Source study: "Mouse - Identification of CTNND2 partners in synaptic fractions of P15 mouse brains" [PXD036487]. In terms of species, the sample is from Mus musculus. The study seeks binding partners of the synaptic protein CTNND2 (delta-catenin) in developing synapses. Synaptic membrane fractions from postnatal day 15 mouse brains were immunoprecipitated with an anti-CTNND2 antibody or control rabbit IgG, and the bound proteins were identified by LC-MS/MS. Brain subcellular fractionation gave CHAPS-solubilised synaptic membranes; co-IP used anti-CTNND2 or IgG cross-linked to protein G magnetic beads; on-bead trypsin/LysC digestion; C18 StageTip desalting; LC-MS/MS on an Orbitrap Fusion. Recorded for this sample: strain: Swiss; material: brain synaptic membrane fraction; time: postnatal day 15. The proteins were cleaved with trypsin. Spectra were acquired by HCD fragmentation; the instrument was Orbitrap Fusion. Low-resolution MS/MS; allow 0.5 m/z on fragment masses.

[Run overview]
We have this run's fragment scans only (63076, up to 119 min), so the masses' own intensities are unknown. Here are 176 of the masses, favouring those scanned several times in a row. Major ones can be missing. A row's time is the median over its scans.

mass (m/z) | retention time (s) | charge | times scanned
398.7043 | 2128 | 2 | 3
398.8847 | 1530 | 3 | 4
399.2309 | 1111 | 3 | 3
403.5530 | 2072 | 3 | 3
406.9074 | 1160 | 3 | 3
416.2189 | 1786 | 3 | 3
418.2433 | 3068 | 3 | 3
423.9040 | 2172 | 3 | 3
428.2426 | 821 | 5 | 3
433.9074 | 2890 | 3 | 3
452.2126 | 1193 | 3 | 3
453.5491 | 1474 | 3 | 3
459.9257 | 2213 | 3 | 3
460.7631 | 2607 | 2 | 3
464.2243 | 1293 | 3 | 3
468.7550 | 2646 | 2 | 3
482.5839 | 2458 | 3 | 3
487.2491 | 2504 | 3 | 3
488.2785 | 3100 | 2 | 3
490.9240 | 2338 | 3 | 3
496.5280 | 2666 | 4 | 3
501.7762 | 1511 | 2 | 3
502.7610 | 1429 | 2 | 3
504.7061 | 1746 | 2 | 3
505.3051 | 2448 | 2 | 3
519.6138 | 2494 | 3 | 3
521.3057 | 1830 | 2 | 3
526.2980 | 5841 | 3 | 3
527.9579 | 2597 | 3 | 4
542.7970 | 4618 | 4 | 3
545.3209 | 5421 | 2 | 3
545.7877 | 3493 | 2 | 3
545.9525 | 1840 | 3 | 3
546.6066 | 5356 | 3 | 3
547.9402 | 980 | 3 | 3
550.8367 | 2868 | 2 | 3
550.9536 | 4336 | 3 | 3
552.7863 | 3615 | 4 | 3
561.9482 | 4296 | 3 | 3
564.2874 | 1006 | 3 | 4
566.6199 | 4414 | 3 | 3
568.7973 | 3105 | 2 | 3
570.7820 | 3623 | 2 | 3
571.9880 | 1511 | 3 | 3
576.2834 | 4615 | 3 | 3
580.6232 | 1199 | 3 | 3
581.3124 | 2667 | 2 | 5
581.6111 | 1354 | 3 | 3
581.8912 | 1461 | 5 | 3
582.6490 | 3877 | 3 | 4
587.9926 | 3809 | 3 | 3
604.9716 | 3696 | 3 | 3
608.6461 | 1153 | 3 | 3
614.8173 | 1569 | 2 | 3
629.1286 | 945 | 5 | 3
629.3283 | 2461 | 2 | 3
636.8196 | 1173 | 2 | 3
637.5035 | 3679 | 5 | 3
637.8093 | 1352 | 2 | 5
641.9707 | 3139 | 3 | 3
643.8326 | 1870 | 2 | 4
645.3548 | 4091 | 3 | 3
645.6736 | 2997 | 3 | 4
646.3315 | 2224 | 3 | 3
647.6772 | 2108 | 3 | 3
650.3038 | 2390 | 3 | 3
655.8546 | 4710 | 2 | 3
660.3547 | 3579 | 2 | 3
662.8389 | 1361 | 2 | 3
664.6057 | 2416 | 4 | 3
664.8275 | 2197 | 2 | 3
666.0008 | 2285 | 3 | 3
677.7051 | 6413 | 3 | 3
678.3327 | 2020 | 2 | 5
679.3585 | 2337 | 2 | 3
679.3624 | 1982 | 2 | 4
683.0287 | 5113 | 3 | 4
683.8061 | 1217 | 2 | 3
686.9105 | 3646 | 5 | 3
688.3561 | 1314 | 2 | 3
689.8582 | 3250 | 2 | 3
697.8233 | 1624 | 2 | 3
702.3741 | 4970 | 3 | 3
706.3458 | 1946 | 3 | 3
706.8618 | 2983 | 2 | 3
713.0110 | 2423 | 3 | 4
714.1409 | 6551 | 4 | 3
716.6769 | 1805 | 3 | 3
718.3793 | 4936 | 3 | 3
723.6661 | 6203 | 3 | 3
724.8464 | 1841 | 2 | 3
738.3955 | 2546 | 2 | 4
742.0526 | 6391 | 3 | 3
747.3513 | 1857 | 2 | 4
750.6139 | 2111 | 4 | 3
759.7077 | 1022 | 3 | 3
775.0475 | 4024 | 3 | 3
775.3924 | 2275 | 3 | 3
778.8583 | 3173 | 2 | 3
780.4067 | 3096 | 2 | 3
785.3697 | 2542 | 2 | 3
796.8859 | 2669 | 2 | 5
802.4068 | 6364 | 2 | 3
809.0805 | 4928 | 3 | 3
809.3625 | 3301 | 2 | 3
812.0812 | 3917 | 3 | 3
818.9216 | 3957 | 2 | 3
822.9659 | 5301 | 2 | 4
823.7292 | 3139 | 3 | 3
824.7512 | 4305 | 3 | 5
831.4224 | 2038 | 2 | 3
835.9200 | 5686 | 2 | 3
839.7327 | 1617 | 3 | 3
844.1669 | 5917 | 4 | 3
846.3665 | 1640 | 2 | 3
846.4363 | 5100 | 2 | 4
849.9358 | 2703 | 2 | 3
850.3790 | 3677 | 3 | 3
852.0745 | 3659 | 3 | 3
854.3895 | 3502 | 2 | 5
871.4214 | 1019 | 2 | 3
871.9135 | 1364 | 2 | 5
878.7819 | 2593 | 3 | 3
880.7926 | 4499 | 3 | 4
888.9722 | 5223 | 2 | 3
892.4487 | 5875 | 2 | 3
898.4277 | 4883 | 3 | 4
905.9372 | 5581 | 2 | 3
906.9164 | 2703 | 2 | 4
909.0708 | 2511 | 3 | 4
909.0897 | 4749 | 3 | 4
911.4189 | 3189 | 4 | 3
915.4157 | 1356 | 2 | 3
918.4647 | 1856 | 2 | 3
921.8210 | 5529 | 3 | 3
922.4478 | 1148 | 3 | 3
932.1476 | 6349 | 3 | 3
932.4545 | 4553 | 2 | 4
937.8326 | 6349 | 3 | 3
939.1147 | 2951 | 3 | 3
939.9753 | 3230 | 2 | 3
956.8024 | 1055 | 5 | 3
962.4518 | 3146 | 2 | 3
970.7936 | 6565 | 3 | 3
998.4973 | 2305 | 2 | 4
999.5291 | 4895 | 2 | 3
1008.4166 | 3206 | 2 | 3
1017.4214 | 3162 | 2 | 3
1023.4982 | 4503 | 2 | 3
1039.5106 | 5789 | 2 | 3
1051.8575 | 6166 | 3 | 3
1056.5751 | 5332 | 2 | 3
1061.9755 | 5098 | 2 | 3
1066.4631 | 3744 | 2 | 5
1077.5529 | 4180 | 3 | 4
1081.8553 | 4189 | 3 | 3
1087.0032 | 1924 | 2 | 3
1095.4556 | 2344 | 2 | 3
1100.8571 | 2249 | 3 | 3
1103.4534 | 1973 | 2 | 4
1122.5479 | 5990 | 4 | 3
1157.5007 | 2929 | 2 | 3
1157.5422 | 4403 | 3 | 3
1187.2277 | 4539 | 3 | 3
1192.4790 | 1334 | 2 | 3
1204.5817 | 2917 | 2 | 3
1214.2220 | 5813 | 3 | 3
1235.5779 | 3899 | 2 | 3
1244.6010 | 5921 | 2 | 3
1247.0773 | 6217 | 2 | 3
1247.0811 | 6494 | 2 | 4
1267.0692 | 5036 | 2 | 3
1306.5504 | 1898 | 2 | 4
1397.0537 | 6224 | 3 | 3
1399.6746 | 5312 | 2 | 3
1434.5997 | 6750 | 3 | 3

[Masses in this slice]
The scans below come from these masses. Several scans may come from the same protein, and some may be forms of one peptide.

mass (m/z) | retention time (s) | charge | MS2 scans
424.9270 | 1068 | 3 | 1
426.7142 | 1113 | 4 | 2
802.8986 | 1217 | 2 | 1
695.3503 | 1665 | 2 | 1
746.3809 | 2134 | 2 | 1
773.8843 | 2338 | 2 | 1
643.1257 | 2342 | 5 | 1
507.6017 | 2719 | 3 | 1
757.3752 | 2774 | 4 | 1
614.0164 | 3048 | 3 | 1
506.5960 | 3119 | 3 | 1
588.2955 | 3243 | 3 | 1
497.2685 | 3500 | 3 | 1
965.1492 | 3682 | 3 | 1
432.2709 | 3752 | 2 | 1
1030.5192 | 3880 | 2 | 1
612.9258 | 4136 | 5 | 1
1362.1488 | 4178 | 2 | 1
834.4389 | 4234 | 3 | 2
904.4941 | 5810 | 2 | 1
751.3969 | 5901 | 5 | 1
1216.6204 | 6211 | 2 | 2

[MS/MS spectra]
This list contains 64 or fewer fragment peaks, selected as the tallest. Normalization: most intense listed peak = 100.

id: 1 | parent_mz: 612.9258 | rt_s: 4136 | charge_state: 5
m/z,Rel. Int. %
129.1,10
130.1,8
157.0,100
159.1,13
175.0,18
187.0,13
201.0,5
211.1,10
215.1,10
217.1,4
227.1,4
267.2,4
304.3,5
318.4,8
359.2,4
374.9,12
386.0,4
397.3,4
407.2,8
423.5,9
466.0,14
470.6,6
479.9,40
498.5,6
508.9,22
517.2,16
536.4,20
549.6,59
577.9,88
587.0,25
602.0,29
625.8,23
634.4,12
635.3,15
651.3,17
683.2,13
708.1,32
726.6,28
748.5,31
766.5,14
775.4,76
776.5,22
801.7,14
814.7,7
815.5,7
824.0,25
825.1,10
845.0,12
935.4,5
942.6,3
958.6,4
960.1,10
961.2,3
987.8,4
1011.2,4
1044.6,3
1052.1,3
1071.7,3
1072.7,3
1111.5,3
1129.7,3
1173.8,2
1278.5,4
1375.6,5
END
Ion assignments: [(175.0, "y1 +R"), (267.2, "y4++ +RSD"), (625.8, "y11++"), (683.2, "y12++ +D"), (726.6, "y13++ +S"), (775.4, "y14++ +P"), (517.2, "y14+++"), (824.0, "y15++ +P"), (549.6, "y15+++"), (1052.1, "y19++"), (635.3, "b5"), (318.4, "b5++"), (748.5, "b6 +L"), (374.9, "b6++"), (423.5, "b7++ +P"), (958.6, "b8 +L"), (479.9, "b8++"), (1071.7, "b9 +L"), (536.4, "b9++"), (587.0, "b10++ +T"), (708.1, "b12++ +IE"), (157.0, "y1-H2O"), (359.2, "y3-H2O"), (766.5, "y14-H2O++"), (577.9, "b10-H2O++")]
Peptide matches:
1. LRVEHLPLLTIEPPSDSSVELSDRSDR (very strong, 99%)
From: IQ motif and SEC7 domain-containing protein 1 (Iqsec1, Q8R0S2)

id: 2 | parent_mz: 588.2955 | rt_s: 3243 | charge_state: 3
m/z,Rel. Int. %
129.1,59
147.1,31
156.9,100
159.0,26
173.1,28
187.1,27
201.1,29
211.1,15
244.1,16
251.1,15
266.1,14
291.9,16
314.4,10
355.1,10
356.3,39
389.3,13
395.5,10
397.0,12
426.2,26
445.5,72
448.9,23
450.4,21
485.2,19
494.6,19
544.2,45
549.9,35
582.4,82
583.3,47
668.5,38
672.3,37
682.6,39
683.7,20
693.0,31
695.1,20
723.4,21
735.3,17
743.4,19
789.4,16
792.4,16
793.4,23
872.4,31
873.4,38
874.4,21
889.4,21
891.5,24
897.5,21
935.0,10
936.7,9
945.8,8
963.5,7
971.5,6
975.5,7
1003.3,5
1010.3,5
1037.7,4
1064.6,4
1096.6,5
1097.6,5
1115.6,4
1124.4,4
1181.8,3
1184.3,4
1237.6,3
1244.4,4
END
Ion assignments: none
Peptide matches: no reliable match

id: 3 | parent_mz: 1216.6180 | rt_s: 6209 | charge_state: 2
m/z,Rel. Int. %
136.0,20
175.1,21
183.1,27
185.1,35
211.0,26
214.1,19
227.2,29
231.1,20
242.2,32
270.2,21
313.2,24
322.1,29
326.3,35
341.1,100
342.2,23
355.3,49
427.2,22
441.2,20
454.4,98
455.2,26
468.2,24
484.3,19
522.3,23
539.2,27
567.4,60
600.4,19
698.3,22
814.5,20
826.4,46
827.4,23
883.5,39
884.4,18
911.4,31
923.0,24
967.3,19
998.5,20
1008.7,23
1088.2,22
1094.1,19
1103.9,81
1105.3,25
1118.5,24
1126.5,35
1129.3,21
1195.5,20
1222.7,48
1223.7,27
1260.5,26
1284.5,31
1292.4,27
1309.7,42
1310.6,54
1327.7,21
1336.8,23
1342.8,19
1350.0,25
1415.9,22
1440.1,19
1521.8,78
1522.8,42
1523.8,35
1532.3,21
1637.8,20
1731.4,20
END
Ion assignments: [(175.1, "y1 +R"), (322.1, "y2 +F"), (826.4, "y6"), (883.5, "y7 +G"), (998.5, "y8 +N(+0.98)"), (1126.5, "y9 +Q"), (1310.6, "y11 +SP"), (1637.8, "y14 +DPD"), (341.1, "b3 +VLQ"), (454.4, "b4 +L"), (567.4, "b5 +I"), (185.1, "a2"), (313.2, "a3"), (136.0, "imm. Y"), (455.2, "b4 isotope"), (827.4, "y6 isotope"), (884.4, "y7 isotope")]
Peptide matches:
1. VLQLILDDPDSPQN(+0.98)GPPYFFR (weak, 60%)
2. VLQLILDDPDSPQNGPPYFFR at M+1 (very weak, 30%)
The 1 Da shift has two readings: isotope or deamidation.
From: Protocadherin Fat 2 (Fat2, Q5F226)

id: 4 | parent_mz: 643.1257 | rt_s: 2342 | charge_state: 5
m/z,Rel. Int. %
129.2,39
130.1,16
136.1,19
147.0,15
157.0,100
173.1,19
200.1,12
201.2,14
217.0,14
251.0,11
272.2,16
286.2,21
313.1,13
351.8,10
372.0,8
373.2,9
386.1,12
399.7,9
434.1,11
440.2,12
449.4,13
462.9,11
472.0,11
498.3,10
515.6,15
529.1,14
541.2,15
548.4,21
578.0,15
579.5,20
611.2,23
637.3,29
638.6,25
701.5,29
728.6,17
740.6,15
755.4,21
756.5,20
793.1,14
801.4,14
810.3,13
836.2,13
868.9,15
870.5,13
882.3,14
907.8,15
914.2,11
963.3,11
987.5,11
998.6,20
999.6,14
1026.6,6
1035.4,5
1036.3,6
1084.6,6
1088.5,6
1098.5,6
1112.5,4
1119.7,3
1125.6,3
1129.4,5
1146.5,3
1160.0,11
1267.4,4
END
Ion assignments: [(147.0, "y1 +K"), (1098.5, "y10"), (701.5, "y13++ +STD"), (801.4, "y15++ +TV"), (1036.3, "y19++"), (200.1, "b2 +QA"), (313.1, "b3 +I"), (157.0, "b3++"), (1026.6, "b10"), (129.2, "y1-H2O"), (1084.6, "y20-H2O++")]
Peptide matches:
1. QAIEEEGGDPDNIELTVSTDTPNKKPTKGK (strong, 90%)
From: SAFB-like transcription modulator (Sltm, Q8CH25)

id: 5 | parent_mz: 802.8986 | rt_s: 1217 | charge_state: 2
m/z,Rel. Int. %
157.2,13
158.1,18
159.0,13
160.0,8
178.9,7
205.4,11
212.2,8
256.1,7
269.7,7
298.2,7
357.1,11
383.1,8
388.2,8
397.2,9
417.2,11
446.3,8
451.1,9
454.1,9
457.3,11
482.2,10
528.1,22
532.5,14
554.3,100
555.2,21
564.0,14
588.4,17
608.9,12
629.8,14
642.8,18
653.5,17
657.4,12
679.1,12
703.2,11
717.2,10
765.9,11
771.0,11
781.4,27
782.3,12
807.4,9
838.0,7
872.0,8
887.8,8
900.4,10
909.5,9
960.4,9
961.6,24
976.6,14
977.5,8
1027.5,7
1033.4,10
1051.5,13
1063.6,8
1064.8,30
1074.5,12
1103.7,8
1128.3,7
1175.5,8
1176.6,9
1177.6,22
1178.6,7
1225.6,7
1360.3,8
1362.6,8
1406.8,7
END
Ion assignments: [(457.3, "y4"), (554.3, "y5 +P"), (781.4, "y8 +GGL"), (909.5, "y9 +Q"), (1063.6, "y11 +PG"), (532.5, "y11++"), (1177.6, "y13 +GG"), (653.5, "y15++ +GA"), (1362.6, "y16 +G"), (357.1, "b6"), (1051.5, "b15"), (157.2, "y1-H2O"), (158.1, "y1-NH3"), (1103.7, "y12-NH3"), (807.4, "b12-NH3"), (1033.4, "b15-H2O"), (555.2, "y5 isotope"), (782.3, "y8 isotope"), (1178.6, "y13 isotope")]
Peptide matches:
1. GGGAGGAGGPGQGGLPPGQR (very strong, 99%)
From: Voltage-dependent N-type calcium channel subunit alpha-1B (Cacna1b, O55017)

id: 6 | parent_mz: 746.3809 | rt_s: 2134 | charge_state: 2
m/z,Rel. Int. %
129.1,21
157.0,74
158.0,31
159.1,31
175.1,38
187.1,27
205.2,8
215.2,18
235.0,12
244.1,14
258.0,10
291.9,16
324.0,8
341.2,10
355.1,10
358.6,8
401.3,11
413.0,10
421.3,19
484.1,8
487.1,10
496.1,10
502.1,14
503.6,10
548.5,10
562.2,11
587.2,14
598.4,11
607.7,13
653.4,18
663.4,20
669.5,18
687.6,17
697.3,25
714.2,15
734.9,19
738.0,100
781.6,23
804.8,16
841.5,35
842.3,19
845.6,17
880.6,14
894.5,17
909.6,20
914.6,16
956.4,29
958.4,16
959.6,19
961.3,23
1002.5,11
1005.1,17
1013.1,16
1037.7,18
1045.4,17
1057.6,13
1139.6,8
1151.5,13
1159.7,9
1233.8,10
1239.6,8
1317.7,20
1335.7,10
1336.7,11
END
Ion assignments: [(175.1, "y1 +R"), (894.5, "y7"), (1151.5, "y9 +QE"), (1335.7, "y11 +AL"), (341.2, "b3 +RAL"), (598.4, "b5 +QE"), (961.3, "b8 +FSE"), (1317.7, "b11 +LNE"), (157.0, "y1-H2O"), (324.0, "b3-NH3"), (129.1, "a1")]
Peptide matches:
1. RALQEFSELNER (strong, 90%)
From: Serine/threonine-protein kinase MRCK beta (Cdc42bpb, Q7TT50)

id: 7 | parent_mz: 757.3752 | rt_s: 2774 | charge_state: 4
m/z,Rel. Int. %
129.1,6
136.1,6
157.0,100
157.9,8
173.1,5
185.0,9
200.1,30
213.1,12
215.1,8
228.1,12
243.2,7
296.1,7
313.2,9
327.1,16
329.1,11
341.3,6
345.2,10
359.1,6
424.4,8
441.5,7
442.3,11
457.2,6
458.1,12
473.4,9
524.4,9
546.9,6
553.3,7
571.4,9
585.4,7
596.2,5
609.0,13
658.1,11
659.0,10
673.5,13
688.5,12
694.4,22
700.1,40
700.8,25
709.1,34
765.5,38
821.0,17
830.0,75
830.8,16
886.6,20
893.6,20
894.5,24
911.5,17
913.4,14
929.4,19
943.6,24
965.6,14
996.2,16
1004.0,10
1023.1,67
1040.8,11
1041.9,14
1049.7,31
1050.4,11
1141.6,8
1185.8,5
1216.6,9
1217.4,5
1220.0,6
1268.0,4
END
Against scan 4, this peptide measures about 185.12 Da lighter. Recurring here: scan 4's b2 and b3. Moved by the same mass, divided by the ion's charge: that scan's y10 to 913.4 (y8 here), y13++ to 609.0 (y11++ here), y15++ to 709.1 (y13++ here), y19++ to 943.6 (y17++ here).
Ion assignments: [(345.2, "y3 +PTK"), (173.1, "y3++"), (473.4, "y4 +K"), (913.4, "y8"), (457.2, "y8++"), (1216.6, "y11 +STD"), (609.0, "y11++"), (709.1, "y13++ +TV"), (765.5, "y14++ +L"), (830.0, "y15++ +E"), (886.6, "y16++ +I"), (943.6, "y17++ +N"), (1049.7, "y19++ +PD"), (200.1, "b2 +QA"), (313.2, "b3 +I"), (442.3, "b4 +E"), (929.4, "b9"), (1141.6, "b11 +PD"), (129.1, "y1-H2O"), (327.1, "y3-H2O"), (821.0, "y15-H2O++"), (1040.8, "y19-H2O++"), (296.1, "b3-NH3"), (424.4, "b4-H2O"), (553.3, "b5-H2O"), (911.5, "b9-H2O"), (571.4, "b5 or b11++"), (700.1, "y19+++ or b6"), (1217.4, "y11 isotope")]
Peptide matches:
1. QAIEEEGGDPDNIELTVSTDTPNKKPTK (very strong, 99%)
From: SAFB-like transcription modulator (Sltm, Q8CH25)

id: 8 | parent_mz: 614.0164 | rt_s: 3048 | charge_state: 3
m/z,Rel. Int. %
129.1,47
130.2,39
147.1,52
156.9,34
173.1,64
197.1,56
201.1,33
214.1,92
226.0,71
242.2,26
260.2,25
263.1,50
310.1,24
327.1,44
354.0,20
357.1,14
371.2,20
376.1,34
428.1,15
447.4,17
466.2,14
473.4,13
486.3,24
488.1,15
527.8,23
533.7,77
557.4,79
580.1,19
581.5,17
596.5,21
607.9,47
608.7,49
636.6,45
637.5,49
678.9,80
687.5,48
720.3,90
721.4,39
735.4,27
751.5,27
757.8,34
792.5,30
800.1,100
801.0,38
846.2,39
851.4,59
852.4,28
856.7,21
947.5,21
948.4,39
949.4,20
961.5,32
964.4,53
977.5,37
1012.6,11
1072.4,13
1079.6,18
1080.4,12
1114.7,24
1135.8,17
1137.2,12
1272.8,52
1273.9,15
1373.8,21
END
Ion assignments: [(147.1, "y1 +K"), (310.1, "y2 +Y"), (961.5, "y8"), (1272.8, "y11 +PLT"), (1373.8, "y12 +T"), (687.5, "y12++"), (751.5, "y13++ +Q"), (800.1, "y14++ +P"), (533.7, "y14+++"), (856.7, "y15++ +L"), (242.2, "b2 +QL"), (129.1, "y1-H2O"), (1114.7, "b10-H2O"), (214.1, "a2"), (1273.9, "y11 isotope")]
Peptide matches:
1. QLPQTPLTPRPSITYK (very strong, 99%)
From: Voltage-dependent N-type calcium channel subunit alpha-1B (Cacna1b, O55017)

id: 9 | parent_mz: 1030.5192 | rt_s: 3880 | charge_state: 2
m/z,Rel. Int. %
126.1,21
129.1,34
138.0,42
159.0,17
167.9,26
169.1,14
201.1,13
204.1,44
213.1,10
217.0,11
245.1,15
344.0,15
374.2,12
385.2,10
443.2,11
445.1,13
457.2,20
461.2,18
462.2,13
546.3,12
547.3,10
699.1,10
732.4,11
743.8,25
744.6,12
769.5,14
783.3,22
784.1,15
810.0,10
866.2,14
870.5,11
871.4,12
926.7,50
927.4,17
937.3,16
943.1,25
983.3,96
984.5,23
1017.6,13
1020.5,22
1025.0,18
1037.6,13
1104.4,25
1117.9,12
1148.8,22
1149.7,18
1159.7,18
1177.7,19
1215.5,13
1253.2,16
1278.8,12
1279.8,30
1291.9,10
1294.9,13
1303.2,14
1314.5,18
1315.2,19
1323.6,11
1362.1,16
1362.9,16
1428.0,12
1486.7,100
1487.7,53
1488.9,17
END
Ion assignments: [(732.4, "y7"), (1159.7, "y11"), (1486.7, "y14 +PTE"), (743.8, "y14++"), (245.1, "b2 +LM"), (374.2, "b3 +E"), (445.1, "y4-NH3"), (457.2, "b4-H2O"), (217.0, "a2"), (546.3, "a5"), (1487.7, "y14 isotope")]
Peptide matches:
1. LMETVPTEGIQEQAALSSR (moderate, 75%)
From: Family with sequence similarity 217, member B (Fam217b, A2AJW5), if the peptide is right

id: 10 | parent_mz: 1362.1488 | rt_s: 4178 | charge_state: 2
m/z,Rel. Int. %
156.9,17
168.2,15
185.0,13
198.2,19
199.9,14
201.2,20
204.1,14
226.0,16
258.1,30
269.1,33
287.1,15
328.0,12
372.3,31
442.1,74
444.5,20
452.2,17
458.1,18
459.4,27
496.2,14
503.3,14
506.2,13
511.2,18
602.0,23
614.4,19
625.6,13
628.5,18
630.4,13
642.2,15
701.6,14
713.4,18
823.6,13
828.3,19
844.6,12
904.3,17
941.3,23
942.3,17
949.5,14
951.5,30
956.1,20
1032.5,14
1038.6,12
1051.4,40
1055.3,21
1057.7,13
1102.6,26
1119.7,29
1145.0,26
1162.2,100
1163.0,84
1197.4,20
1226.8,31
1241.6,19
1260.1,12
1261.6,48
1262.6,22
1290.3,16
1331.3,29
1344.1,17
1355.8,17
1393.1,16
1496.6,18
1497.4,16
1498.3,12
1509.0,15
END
Ion assignments: [(372.3, "y3 +PQK"), (459.4, "y4 +S"), (1051.4, "y10"), (1261.6, "y12 +PL"), (1162.2, "y22++"), (199.9, "b2 +AQ"), (287.1, "b3 +S"), (713.4, "b7"), (258.1, "y2-NH3"), (630.4, "y6-NH3"), (269.1, "b3-H2O"), (823.6, "b8-H2O"), (1262.6, "y12 isotope")]
Peptide matches:
1. AQSLPSEQPMGTFSPLTTSDTSSPQK at M+1 (strong, 90%)
From: Serine/threonine-protein kinase PAK 6 (Pak6, Q3ULB5)

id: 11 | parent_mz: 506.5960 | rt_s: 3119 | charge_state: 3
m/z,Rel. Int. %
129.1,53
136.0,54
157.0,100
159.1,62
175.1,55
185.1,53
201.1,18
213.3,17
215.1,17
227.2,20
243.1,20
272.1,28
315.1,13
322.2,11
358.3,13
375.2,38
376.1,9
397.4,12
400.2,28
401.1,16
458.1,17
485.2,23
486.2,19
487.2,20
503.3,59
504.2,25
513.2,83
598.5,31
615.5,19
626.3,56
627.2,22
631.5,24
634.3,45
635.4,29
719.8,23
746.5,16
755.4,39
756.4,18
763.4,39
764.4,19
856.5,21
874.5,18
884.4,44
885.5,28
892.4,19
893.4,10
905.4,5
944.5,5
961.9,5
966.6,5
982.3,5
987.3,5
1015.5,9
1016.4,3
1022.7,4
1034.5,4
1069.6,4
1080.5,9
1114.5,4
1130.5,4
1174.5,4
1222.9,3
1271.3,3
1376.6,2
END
Ion assignments: [(175.1, "y1 +R"), (375.2, "y3 +SL"), (503.3, "y4 +Q"), (634.3, "y5 +M"), (763.4, "y6 +E"), (892.4, "y7 +E"), (136.0, "b2++ +NR"), (400.2, "b3 +E"), (513.2, "b4 +L"), (626.3, "b5 +L"), (755.4, "b6 +E"), (884.4, "b7 +E"), (1015.5, "b8 +M"), (243.1, "a2"), (485.2, "y4-H2O or a4"), (615.5, "y10-H2O++ or b10++"), (376.1, "y3 isotope"), (504.2, "y4 isotope"), (627.2, "b5 isotope"), (756.4, "b6 isotope"), (764.4, "y6 isotope"), (885.5, "b7 isotope"), (893.4, "y7 isotope"), (1016.4, "b8 isotope")]
Peptide matches:
1. NRELLEEMQSLR (very strong, 99%)
From: Serine/threonine-protein kinase MRCK beta (Cdc42bpb, Q7TT50)

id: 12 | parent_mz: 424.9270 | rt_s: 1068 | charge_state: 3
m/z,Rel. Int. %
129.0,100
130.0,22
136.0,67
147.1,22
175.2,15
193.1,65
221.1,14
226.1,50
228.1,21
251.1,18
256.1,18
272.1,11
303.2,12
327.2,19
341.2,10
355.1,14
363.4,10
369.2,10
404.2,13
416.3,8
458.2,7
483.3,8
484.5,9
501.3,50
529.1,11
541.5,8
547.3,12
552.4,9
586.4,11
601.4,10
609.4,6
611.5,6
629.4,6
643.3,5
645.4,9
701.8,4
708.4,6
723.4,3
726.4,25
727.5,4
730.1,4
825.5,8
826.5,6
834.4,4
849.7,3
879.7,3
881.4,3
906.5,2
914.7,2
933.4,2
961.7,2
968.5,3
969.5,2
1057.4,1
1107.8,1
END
Ion assignments: [(147.1, "y1 +K"), (303.2, "y3 +GV"), (404.2, "y4 +T"), (501.3, "y5 +P"), (251.1, "y5++"), (629.4, "y6 +K"), (726.4, "y7 +P"), (825.5, "y8 +V"), (221.1, "b2 +GY"), (547.3, "b5 +VKV"), (129.0, "y1-H2O"), (228.1, "y2-H2O"), (483.3, "y5-H2O"), (708.4, "y7-H2O"), (193.1, "a2"), (136.0, "imm. Y"), (727.5, "y7 isotope")]
Peptide matches:
1. GYVKVPKPTGVK (very strong, 99%)
From: Serine/threonine-protein kinase MRCK beta (Cdc42bpb, Q7TT50)

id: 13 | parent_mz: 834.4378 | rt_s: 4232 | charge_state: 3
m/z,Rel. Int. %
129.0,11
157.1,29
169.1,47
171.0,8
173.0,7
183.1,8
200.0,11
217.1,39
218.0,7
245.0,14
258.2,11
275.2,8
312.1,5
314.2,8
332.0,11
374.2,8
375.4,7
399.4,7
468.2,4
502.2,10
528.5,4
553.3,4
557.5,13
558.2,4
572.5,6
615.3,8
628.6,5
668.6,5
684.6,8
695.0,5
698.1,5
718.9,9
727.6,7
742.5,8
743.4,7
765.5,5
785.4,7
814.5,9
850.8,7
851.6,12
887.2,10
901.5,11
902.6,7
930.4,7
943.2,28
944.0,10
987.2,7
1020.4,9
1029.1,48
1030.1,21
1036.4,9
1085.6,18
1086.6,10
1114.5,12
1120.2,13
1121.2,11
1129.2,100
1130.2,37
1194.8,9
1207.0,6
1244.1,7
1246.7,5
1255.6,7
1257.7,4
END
Ion assignments: [(275.2, "y2 +QK"), (374.2, "y3 +V"), (615.3, "y5 +LQ"), (814.5, "y7 +AQ"), (901.5, "y8 +S"), (943.2, "y16++"), (1029.1, "y18++ +GD"), (1085.6, "y19++ +L"), (1129.2, "y20++ +S"), (1194.8, "y21++ +M"), (245.0, "b2 +LM"), (332.0, "b3 +S"), (944.0, "b17++"), (1114.5, "b20++ +LQV"), (129.0, "y1-H2O"), (1120.2, "y20-H2O++"), (217.1, "a2"), (502.2, "y4 or b5"), (1020.4, "y18-NH3++ or y18-H2O++"), (902.6, "y8 isotope")]
Peptide matches:
1. LMSLGDIRLEQDQTSAQLQVQK (very strong, 99%)
From: Dystonin (Dst, Q91ZU6)

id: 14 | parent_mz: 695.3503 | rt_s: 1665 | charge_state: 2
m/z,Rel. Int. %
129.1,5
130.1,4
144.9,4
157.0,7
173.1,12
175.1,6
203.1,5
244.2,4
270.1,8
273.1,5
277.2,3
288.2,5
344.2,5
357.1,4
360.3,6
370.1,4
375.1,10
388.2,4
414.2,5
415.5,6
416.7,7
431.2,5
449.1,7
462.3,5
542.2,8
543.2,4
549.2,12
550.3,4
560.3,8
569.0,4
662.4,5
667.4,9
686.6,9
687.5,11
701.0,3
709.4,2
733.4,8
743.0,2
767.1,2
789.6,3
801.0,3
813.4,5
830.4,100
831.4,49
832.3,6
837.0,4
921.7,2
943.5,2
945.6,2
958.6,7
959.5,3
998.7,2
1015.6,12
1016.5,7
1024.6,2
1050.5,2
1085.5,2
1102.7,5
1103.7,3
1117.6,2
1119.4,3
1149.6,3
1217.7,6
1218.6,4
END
Ion assignments: [(175.1, "y1 +R"), (462.3, "y4 +TSV"), (549.2, "y5 +S"), (662.4, "y6 +L"), (733.4, "y7 +A"), (830.4, "y8 +P"), (958.6, "y9 +Q"), (1015.6, "y10 +G"), (1102.7, "y11 +S"), (1217.7, "y12 +D"), (173.1, "b2 +AT"), (288.2, "b3 +D"), (375.1, "b4 +S"), (560.3, "b6 +GQ"), (344.2, "y3-NH3"), (1085.5, "y11-NH3"), (270.1, "b3-H2O"), (357.1, "b4-H2O"), (414.2, "b5-H2O"), (542.2, "b6-H2O"), (686.6, "parent-H2O++"), (550.3, "y5 isotope"), (831.4, "y8 isotope"), (959.5, "y9 isotope"), (1016.5, "y10 isotope"), (1103.7, "y11 isotope"), (1218.6, "y12 isotope")]
Peptide matches:
1. ATDSGQPALSTSVR (very strong, 99%)
From: Protocadherin Fat 2 (Fat2, Q5F226)

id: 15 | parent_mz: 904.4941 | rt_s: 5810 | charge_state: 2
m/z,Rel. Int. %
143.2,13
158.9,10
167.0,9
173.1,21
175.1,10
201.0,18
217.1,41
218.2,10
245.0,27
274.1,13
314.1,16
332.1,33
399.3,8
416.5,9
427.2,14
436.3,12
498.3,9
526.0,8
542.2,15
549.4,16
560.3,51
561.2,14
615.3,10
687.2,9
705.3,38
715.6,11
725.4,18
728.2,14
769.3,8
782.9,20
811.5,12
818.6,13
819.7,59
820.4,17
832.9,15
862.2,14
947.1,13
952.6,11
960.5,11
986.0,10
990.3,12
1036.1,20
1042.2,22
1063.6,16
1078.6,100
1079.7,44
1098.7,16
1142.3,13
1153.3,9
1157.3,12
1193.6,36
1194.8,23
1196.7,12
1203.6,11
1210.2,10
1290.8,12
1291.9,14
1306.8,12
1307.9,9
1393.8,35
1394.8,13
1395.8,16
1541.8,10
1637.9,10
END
Ion assignments: [(436.3, "y4"), (549.4, "y5 +I"), (705.3, "y7 +GV"), (818.6, "y8 +L"), (1078.6, "y10 +PY"), (1193.6, "y11 +D"), (1306.8, "y12 +I"), (1393.8, "y13 +S"), (1637.9, "y15 +PF"), (819.7, "y15++"), (615.3, "b6"), (332.1, "y3-NH3"), (143.2, "a2"), (1079.7, "y10 isotope"), (1194.8, "y11 isotope"), (1307.9, "y12 isotope"), (1394.8, "y13 isotope")]
Peptide matches:
1. AVPFSIDPYLGVISTTK (very strong, 99%)
From: Protocadherin Fat 2 (Fat2, Q5F226)

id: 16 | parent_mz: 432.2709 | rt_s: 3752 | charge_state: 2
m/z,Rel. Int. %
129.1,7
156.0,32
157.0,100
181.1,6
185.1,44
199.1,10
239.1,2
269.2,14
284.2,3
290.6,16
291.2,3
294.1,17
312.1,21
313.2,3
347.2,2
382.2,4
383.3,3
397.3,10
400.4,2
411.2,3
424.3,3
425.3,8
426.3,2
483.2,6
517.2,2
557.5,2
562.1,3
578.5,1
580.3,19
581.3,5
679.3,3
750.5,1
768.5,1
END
Ion assignments: [(580.3, "y5"), (290.6, "y5++"), (679.3, "y6 +V"), (185.1, "b2 +LA"), (284.2, "b3 +V"), (129.1, "y1-H2O"), (157.0, "a2"), (581.3, "y5 isotope")]
Peptide matches:
1. LAVFKSAK (strong, 85%)
From: HCLS1-binding protein 3 (Hs1bp3, Q3TC93)

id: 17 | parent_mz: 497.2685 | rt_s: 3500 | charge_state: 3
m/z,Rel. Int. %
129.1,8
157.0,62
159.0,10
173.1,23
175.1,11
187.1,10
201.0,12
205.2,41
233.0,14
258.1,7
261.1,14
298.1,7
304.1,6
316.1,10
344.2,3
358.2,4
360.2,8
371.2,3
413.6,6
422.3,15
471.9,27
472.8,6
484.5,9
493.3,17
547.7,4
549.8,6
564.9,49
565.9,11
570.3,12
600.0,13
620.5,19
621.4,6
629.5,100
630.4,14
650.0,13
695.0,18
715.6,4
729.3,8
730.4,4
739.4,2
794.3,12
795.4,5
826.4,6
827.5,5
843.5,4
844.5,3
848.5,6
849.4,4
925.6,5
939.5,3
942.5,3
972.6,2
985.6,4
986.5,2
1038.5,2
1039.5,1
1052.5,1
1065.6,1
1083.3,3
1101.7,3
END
Ion assignments: [(175.1, "y1 +R"), (715.6, "y6"), (358.2, "y6++"), (843.5, "y7 +Q"), (422.3, "y7++"), (942.5, "y8 +V"), (471.9, "y8++"), (564.9, "y9++ +W"), (629.5, "y10++ +E"), (695.0, "y11++ +M"), (233.0, "b2 +TM"), (157.0, "y1-H2O"), (925.6, "y8-NH3"), (620.5, "y10-H2O++"), (344.2, "b3-H2O"), (205.2, "a2"), (159.0, "imm. W"), (844.5, "y7 isotope")]
Peptide matches:
1. TMEWVQTIGLRR (very strong, 99%)
From: Serine/threonine-protein kinase MRCK beta (Cdc42bpb, Q7TT50)

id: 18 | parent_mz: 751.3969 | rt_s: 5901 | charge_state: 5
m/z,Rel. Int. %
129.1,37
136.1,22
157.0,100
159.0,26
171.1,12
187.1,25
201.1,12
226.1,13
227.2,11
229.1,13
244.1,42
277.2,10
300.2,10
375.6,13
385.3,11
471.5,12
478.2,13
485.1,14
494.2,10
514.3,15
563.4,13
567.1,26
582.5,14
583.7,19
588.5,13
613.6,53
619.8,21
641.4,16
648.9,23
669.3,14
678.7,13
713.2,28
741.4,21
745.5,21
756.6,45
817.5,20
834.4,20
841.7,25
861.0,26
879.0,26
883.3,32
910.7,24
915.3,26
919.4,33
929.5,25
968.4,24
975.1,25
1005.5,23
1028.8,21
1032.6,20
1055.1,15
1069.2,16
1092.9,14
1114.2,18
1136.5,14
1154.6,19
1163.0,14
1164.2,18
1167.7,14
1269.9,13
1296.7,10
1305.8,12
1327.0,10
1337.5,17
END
Ion assignments: [(563.4, "y10++"), (713.2, "y13++ +SVL"), (756.6, "y14++ +S"), (841.7, "y16++ +AV"), (915.3, "y17++ +F"), (1005.5, "y27+++"), (1114.2, "y31+++"), (669.3, "b7"), (1167.7, "b12"), (157.0, "y1-H2O"), (171.1, "b2-H2O"), (300.2, "b3-NH3"), (1305.8, "b25-H2O++"), (641.4, "a7"), (834.4, "y7-H2O or b16++")]
Peptide matches:
1. STQPGVVASQVLDLRDEEFAVSSVLASDVIHATRR (strong, 90%)
From: Serine/threonine-protein kinase MRCK beta (Cdc42bpb, Q7TT50)

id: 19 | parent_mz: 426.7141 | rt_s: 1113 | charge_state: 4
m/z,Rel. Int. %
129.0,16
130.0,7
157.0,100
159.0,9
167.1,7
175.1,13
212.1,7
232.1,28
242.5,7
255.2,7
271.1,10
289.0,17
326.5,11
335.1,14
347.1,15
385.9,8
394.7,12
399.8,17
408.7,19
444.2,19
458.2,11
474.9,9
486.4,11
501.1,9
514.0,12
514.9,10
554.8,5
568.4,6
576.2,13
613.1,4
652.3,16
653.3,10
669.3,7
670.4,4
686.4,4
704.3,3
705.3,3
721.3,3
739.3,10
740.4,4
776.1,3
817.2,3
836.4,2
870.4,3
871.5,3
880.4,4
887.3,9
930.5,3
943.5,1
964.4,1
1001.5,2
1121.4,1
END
Ion assignments: [(175.1, "y1 +R"), (408.7, "y8++"), (444.2, "y9++ +A"), (486.4, "b5"), (817.2, "b8 +EDS"), (1001.5, "b10 +AL"), (157.0, "y1-H2O"), (686.4, "y7-NH3"), (399.8, "y8-H2O++"), (870.4, "b9-H2O"), (458.2, "a5"), (501.1, "b10++ or y15+++")]
Peptide matches:
1. GFHSGEDSALITTAAAR (strong, 90%)
From: Dystonin (Dst, Q91ZU6)

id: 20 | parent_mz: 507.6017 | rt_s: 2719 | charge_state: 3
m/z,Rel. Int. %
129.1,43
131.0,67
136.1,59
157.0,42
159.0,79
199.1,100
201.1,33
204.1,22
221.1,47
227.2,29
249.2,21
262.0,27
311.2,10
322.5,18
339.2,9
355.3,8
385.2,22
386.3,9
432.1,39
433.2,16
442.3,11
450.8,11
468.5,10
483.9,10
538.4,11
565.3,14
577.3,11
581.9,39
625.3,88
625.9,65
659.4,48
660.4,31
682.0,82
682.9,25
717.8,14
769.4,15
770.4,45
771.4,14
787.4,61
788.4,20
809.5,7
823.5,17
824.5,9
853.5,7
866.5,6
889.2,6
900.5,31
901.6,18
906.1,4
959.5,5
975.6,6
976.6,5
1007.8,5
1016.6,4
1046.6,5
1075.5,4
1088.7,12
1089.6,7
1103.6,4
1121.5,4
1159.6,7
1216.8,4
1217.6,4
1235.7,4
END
Ion assignments: [(204.1, "y2 +GK"), (1075.5, "y10"), (538.4, "y10++"), (581.9, "y11++ +S"), (625.3, "y12++ +S"), (682.0, "y13++ +L"), (717.8, "y14++ +A"), (159.0, "b2 +SA"), (659.4, "b13++"), (129.1, "y1-H2O"), (131.0, "a2")]
Peptide matches:
1. SALSSSLRDLSEAGK (strong, 90%)
From: IQ motif and SEC7 domain-containing protein 1 (Iqsec1, Q8R0S2)

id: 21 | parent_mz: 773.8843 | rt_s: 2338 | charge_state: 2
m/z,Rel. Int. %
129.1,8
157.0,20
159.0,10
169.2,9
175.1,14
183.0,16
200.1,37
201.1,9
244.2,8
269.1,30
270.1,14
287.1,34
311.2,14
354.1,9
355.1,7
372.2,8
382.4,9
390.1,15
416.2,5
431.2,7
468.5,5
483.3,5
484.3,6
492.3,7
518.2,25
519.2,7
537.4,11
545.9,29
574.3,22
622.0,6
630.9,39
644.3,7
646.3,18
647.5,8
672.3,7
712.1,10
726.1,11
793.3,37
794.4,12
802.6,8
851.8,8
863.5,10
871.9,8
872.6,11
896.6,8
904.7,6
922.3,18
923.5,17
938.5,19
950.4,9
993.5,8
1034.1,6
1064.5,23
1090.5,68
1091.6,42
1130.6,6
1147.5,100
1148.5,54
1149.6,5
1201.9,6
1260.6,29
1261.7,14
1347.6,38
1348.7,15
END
Ion assignments: [(175.1, "y1 +R"), (390.1, "y3 +SQ"), (518.2, "y5 +GA"), (646.3, "y6 +Q"), (793.3, "y7 +F"), (922.3, "y8 +E"), (993.5, "y9 +A"), (1090.5, "y10 +P"), (545.9, "y10++"), (1147.5, "y11 +G"), (574.3, "y11++"), (1260.6, "y12 +L"), (630.9, "y12++"), (1347.6, "y13 +S"), (200.1, "b2 +AQ"), (287.1, "b3 +S"), (157.0, "y1-H2O"), (1130.6, "y11-NH3"), (183.0, "b2-NH3"), (269.1, "b3-H2O"), (372.2, "a4 or y3-H2O"), (519.2, "y5 isotope"), (647.5, "y6 isotope"), (794.4, "y7 isotope"), (1091.6, "y10 isotope"), (1148.5, "y11 isotope"), (1261.7, "y12 isotope"), (1348.7, "y13 isotope")]
Peptide matches:
1. AQSLGPAEFQGASQR (very strong, 99%)
From: Serine/threonine-protein kinase PAK 6 (Pak6, Q3ULB5)

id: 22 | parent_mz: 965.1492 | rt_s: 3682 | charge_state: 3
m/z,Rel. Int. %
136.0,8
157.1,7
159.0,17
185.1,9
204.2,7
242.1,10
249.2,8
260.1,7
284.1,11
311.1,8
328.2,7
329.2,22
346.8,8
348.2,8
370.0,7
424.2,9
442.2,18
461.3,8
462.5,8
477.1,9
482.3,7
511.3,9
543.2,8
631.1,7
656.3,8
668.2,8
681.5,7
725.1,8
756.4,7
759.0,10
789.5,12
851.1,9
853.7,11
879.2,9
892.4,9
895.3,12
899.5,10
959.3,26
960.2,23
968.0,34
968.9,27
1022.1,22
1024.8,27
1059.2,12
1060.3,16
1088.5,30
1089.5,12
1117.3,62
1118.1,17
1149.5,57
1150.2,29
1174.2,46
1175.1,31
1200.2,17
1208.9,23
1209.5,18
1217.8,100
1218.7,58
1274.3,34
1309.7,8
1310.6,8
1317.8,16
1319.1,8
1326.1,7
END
Ion assignments: [(461.3, "y4"), (681.5, "y12++"), (725.1, "y13++ +S"), (789.5, "y14++ +E"), (853.7, "y15++ +Q"), (968.0, "y17++ +QT"), (1024.8, "y18++ +I"), (1060.3, "y19++ +A"), (1088.5, "y20++ +G"), (1117.3, "y21++ +G"), (1174.2, "y22++ +N"), (1217.8, "y23++ +S"), (1274.3, "y24++ +L"), (1317.8, "y25++ +S"), (260.1, "b3 +SAT"), (157.1, "y1-H2O"), (242.1, "b3-H2O"), (329.2, "b4-H2O"), (442.2, "b5-H2O")]
Peptide matches:
1. SATSLSNGGAIQTQESGIKESLSWGTQR (very strong, 99%)
From: Voltage-dependent N-type calcium channel subunit alpha-1B (Cacna1b, O55017)

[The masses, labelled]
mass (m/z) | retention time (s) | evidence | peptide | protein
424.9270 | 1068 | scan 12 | GYVKVPKPTGVK | Cdc42bpb
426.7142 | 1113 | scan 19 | GFHSGEDSALITTAAAR | Dst
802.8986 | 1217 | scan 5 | GGGAGGAGGPGQGGLPPGQR | Cacna1b
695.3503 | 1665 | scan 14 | ATDSGQPALSTSVR | Fat2
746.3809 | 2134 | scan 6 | RALQEFSELNER | Cdc42bpb
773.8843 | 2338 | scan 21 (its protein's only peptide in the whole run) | AQSLGPAEFQGASQR | Pak6 (rests on one peptide)
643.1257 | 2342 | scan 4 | QAIEEEGGDPDNIELTVSTDTPNKKPTKGK | Sltm
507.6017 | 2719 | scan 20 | SALSSSLRDLSEAGK | Iqsec1
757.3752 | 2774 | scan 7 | QAIEEEGGDPDNIELTVSTDTPNKKPTK | Sltm
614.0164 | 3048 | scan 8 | QLPQTPLTPRPSITYK | Cacna1b
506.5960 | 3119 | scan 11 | NRELLEEMQSLR | Cdc42bpb
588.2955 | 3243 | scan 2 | unlabelled | -
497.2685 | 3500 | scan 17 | TMEWVQTIGLRR | Cdc42bpb
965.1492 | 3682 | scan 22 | SATSLSNGGAIQTQESGIKESLSWGTQR | Cacna1b
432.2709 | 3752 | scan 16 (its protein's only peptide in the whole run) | LAVFKSAK | Hs1bp3 (rests on one peptide)
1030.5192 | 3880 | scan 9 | LMETVPTEGIQEQAALSSR (uncertain) | Fam217b, if the peptide is right
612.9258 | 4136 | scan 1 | LRVEHLPLLTIEPPSDSSVELSDRSDR | Iqsec1
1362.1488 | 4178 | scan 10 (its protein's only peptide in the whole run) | AQSLPSEQPMGTFSPLTTSDTSSPQK at M+1 | Pak6 (rests on one peptide)
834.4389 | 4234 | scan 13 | LMSLGDIRLEQDQTSAQLQVQK | Dst
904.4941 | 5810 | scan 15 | AVPFSIDPYLGVISTTK | Fat2
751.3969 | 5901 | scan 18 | STQPGVVASQVLDLRDEEFAVSSVLASDVIHATRR | Cdc42bpb
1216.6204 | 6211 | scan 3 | VLQLILDDPDSPQN(+0.98)GPPYFFR (uncertain) | Fat2

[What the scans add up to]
- Scans 1 and 20: 2 peptides of IQ motif and SEC7 domain-containing protein 1 (Iqsec1, Q8R0S2). These scans cover residues 370-396 and 918-932 of its 961 residues.
- Scans 3, 14 and 15: 3 peptides of Protocadherin Fat 2 (Fat2, Q5F226). These scans cover residues 502-518, 1318-1331 and 3447-3467 of its 4351 residues.
- Scans 4 and 7: 2 peptides of SAFB-like transcription modulator (Sltm, Q8CH25). These scans cover residues 54-83 of its 1031 residues.
- Scans 5, 8 and 22: 3 peptides of Voltage-dependent N-type calcium channel subunit alpha-1B (Cacna1b, O55017). These scans cover residues 23-42, 1907-1934 and 2177-2192 of its 2327 residues.
- Scans 6, 11, 12, 17 and 18: 5 peptides of Serine/threonine-protein kinase MRCK beta (Cdc42bpb, Q7TT50). These scans cover residues 572-583, 918-929, 1101-1112, 1137-1171 and 1493-1504 of its 1713 residues.
- Scans 10 and 21: 2 peptides of Serine/threonine-protein kinase PAK 6 (Pak6, Q3ULB5). These scans cover residues 177-191 and 307-332 of its 682 residues.
- Scans 13 and 19: 2 peptides of Dystonin (Dst, Q91ZU6). These scans cover residues 5673-5694 and 7284-7300 of its 7393 residues.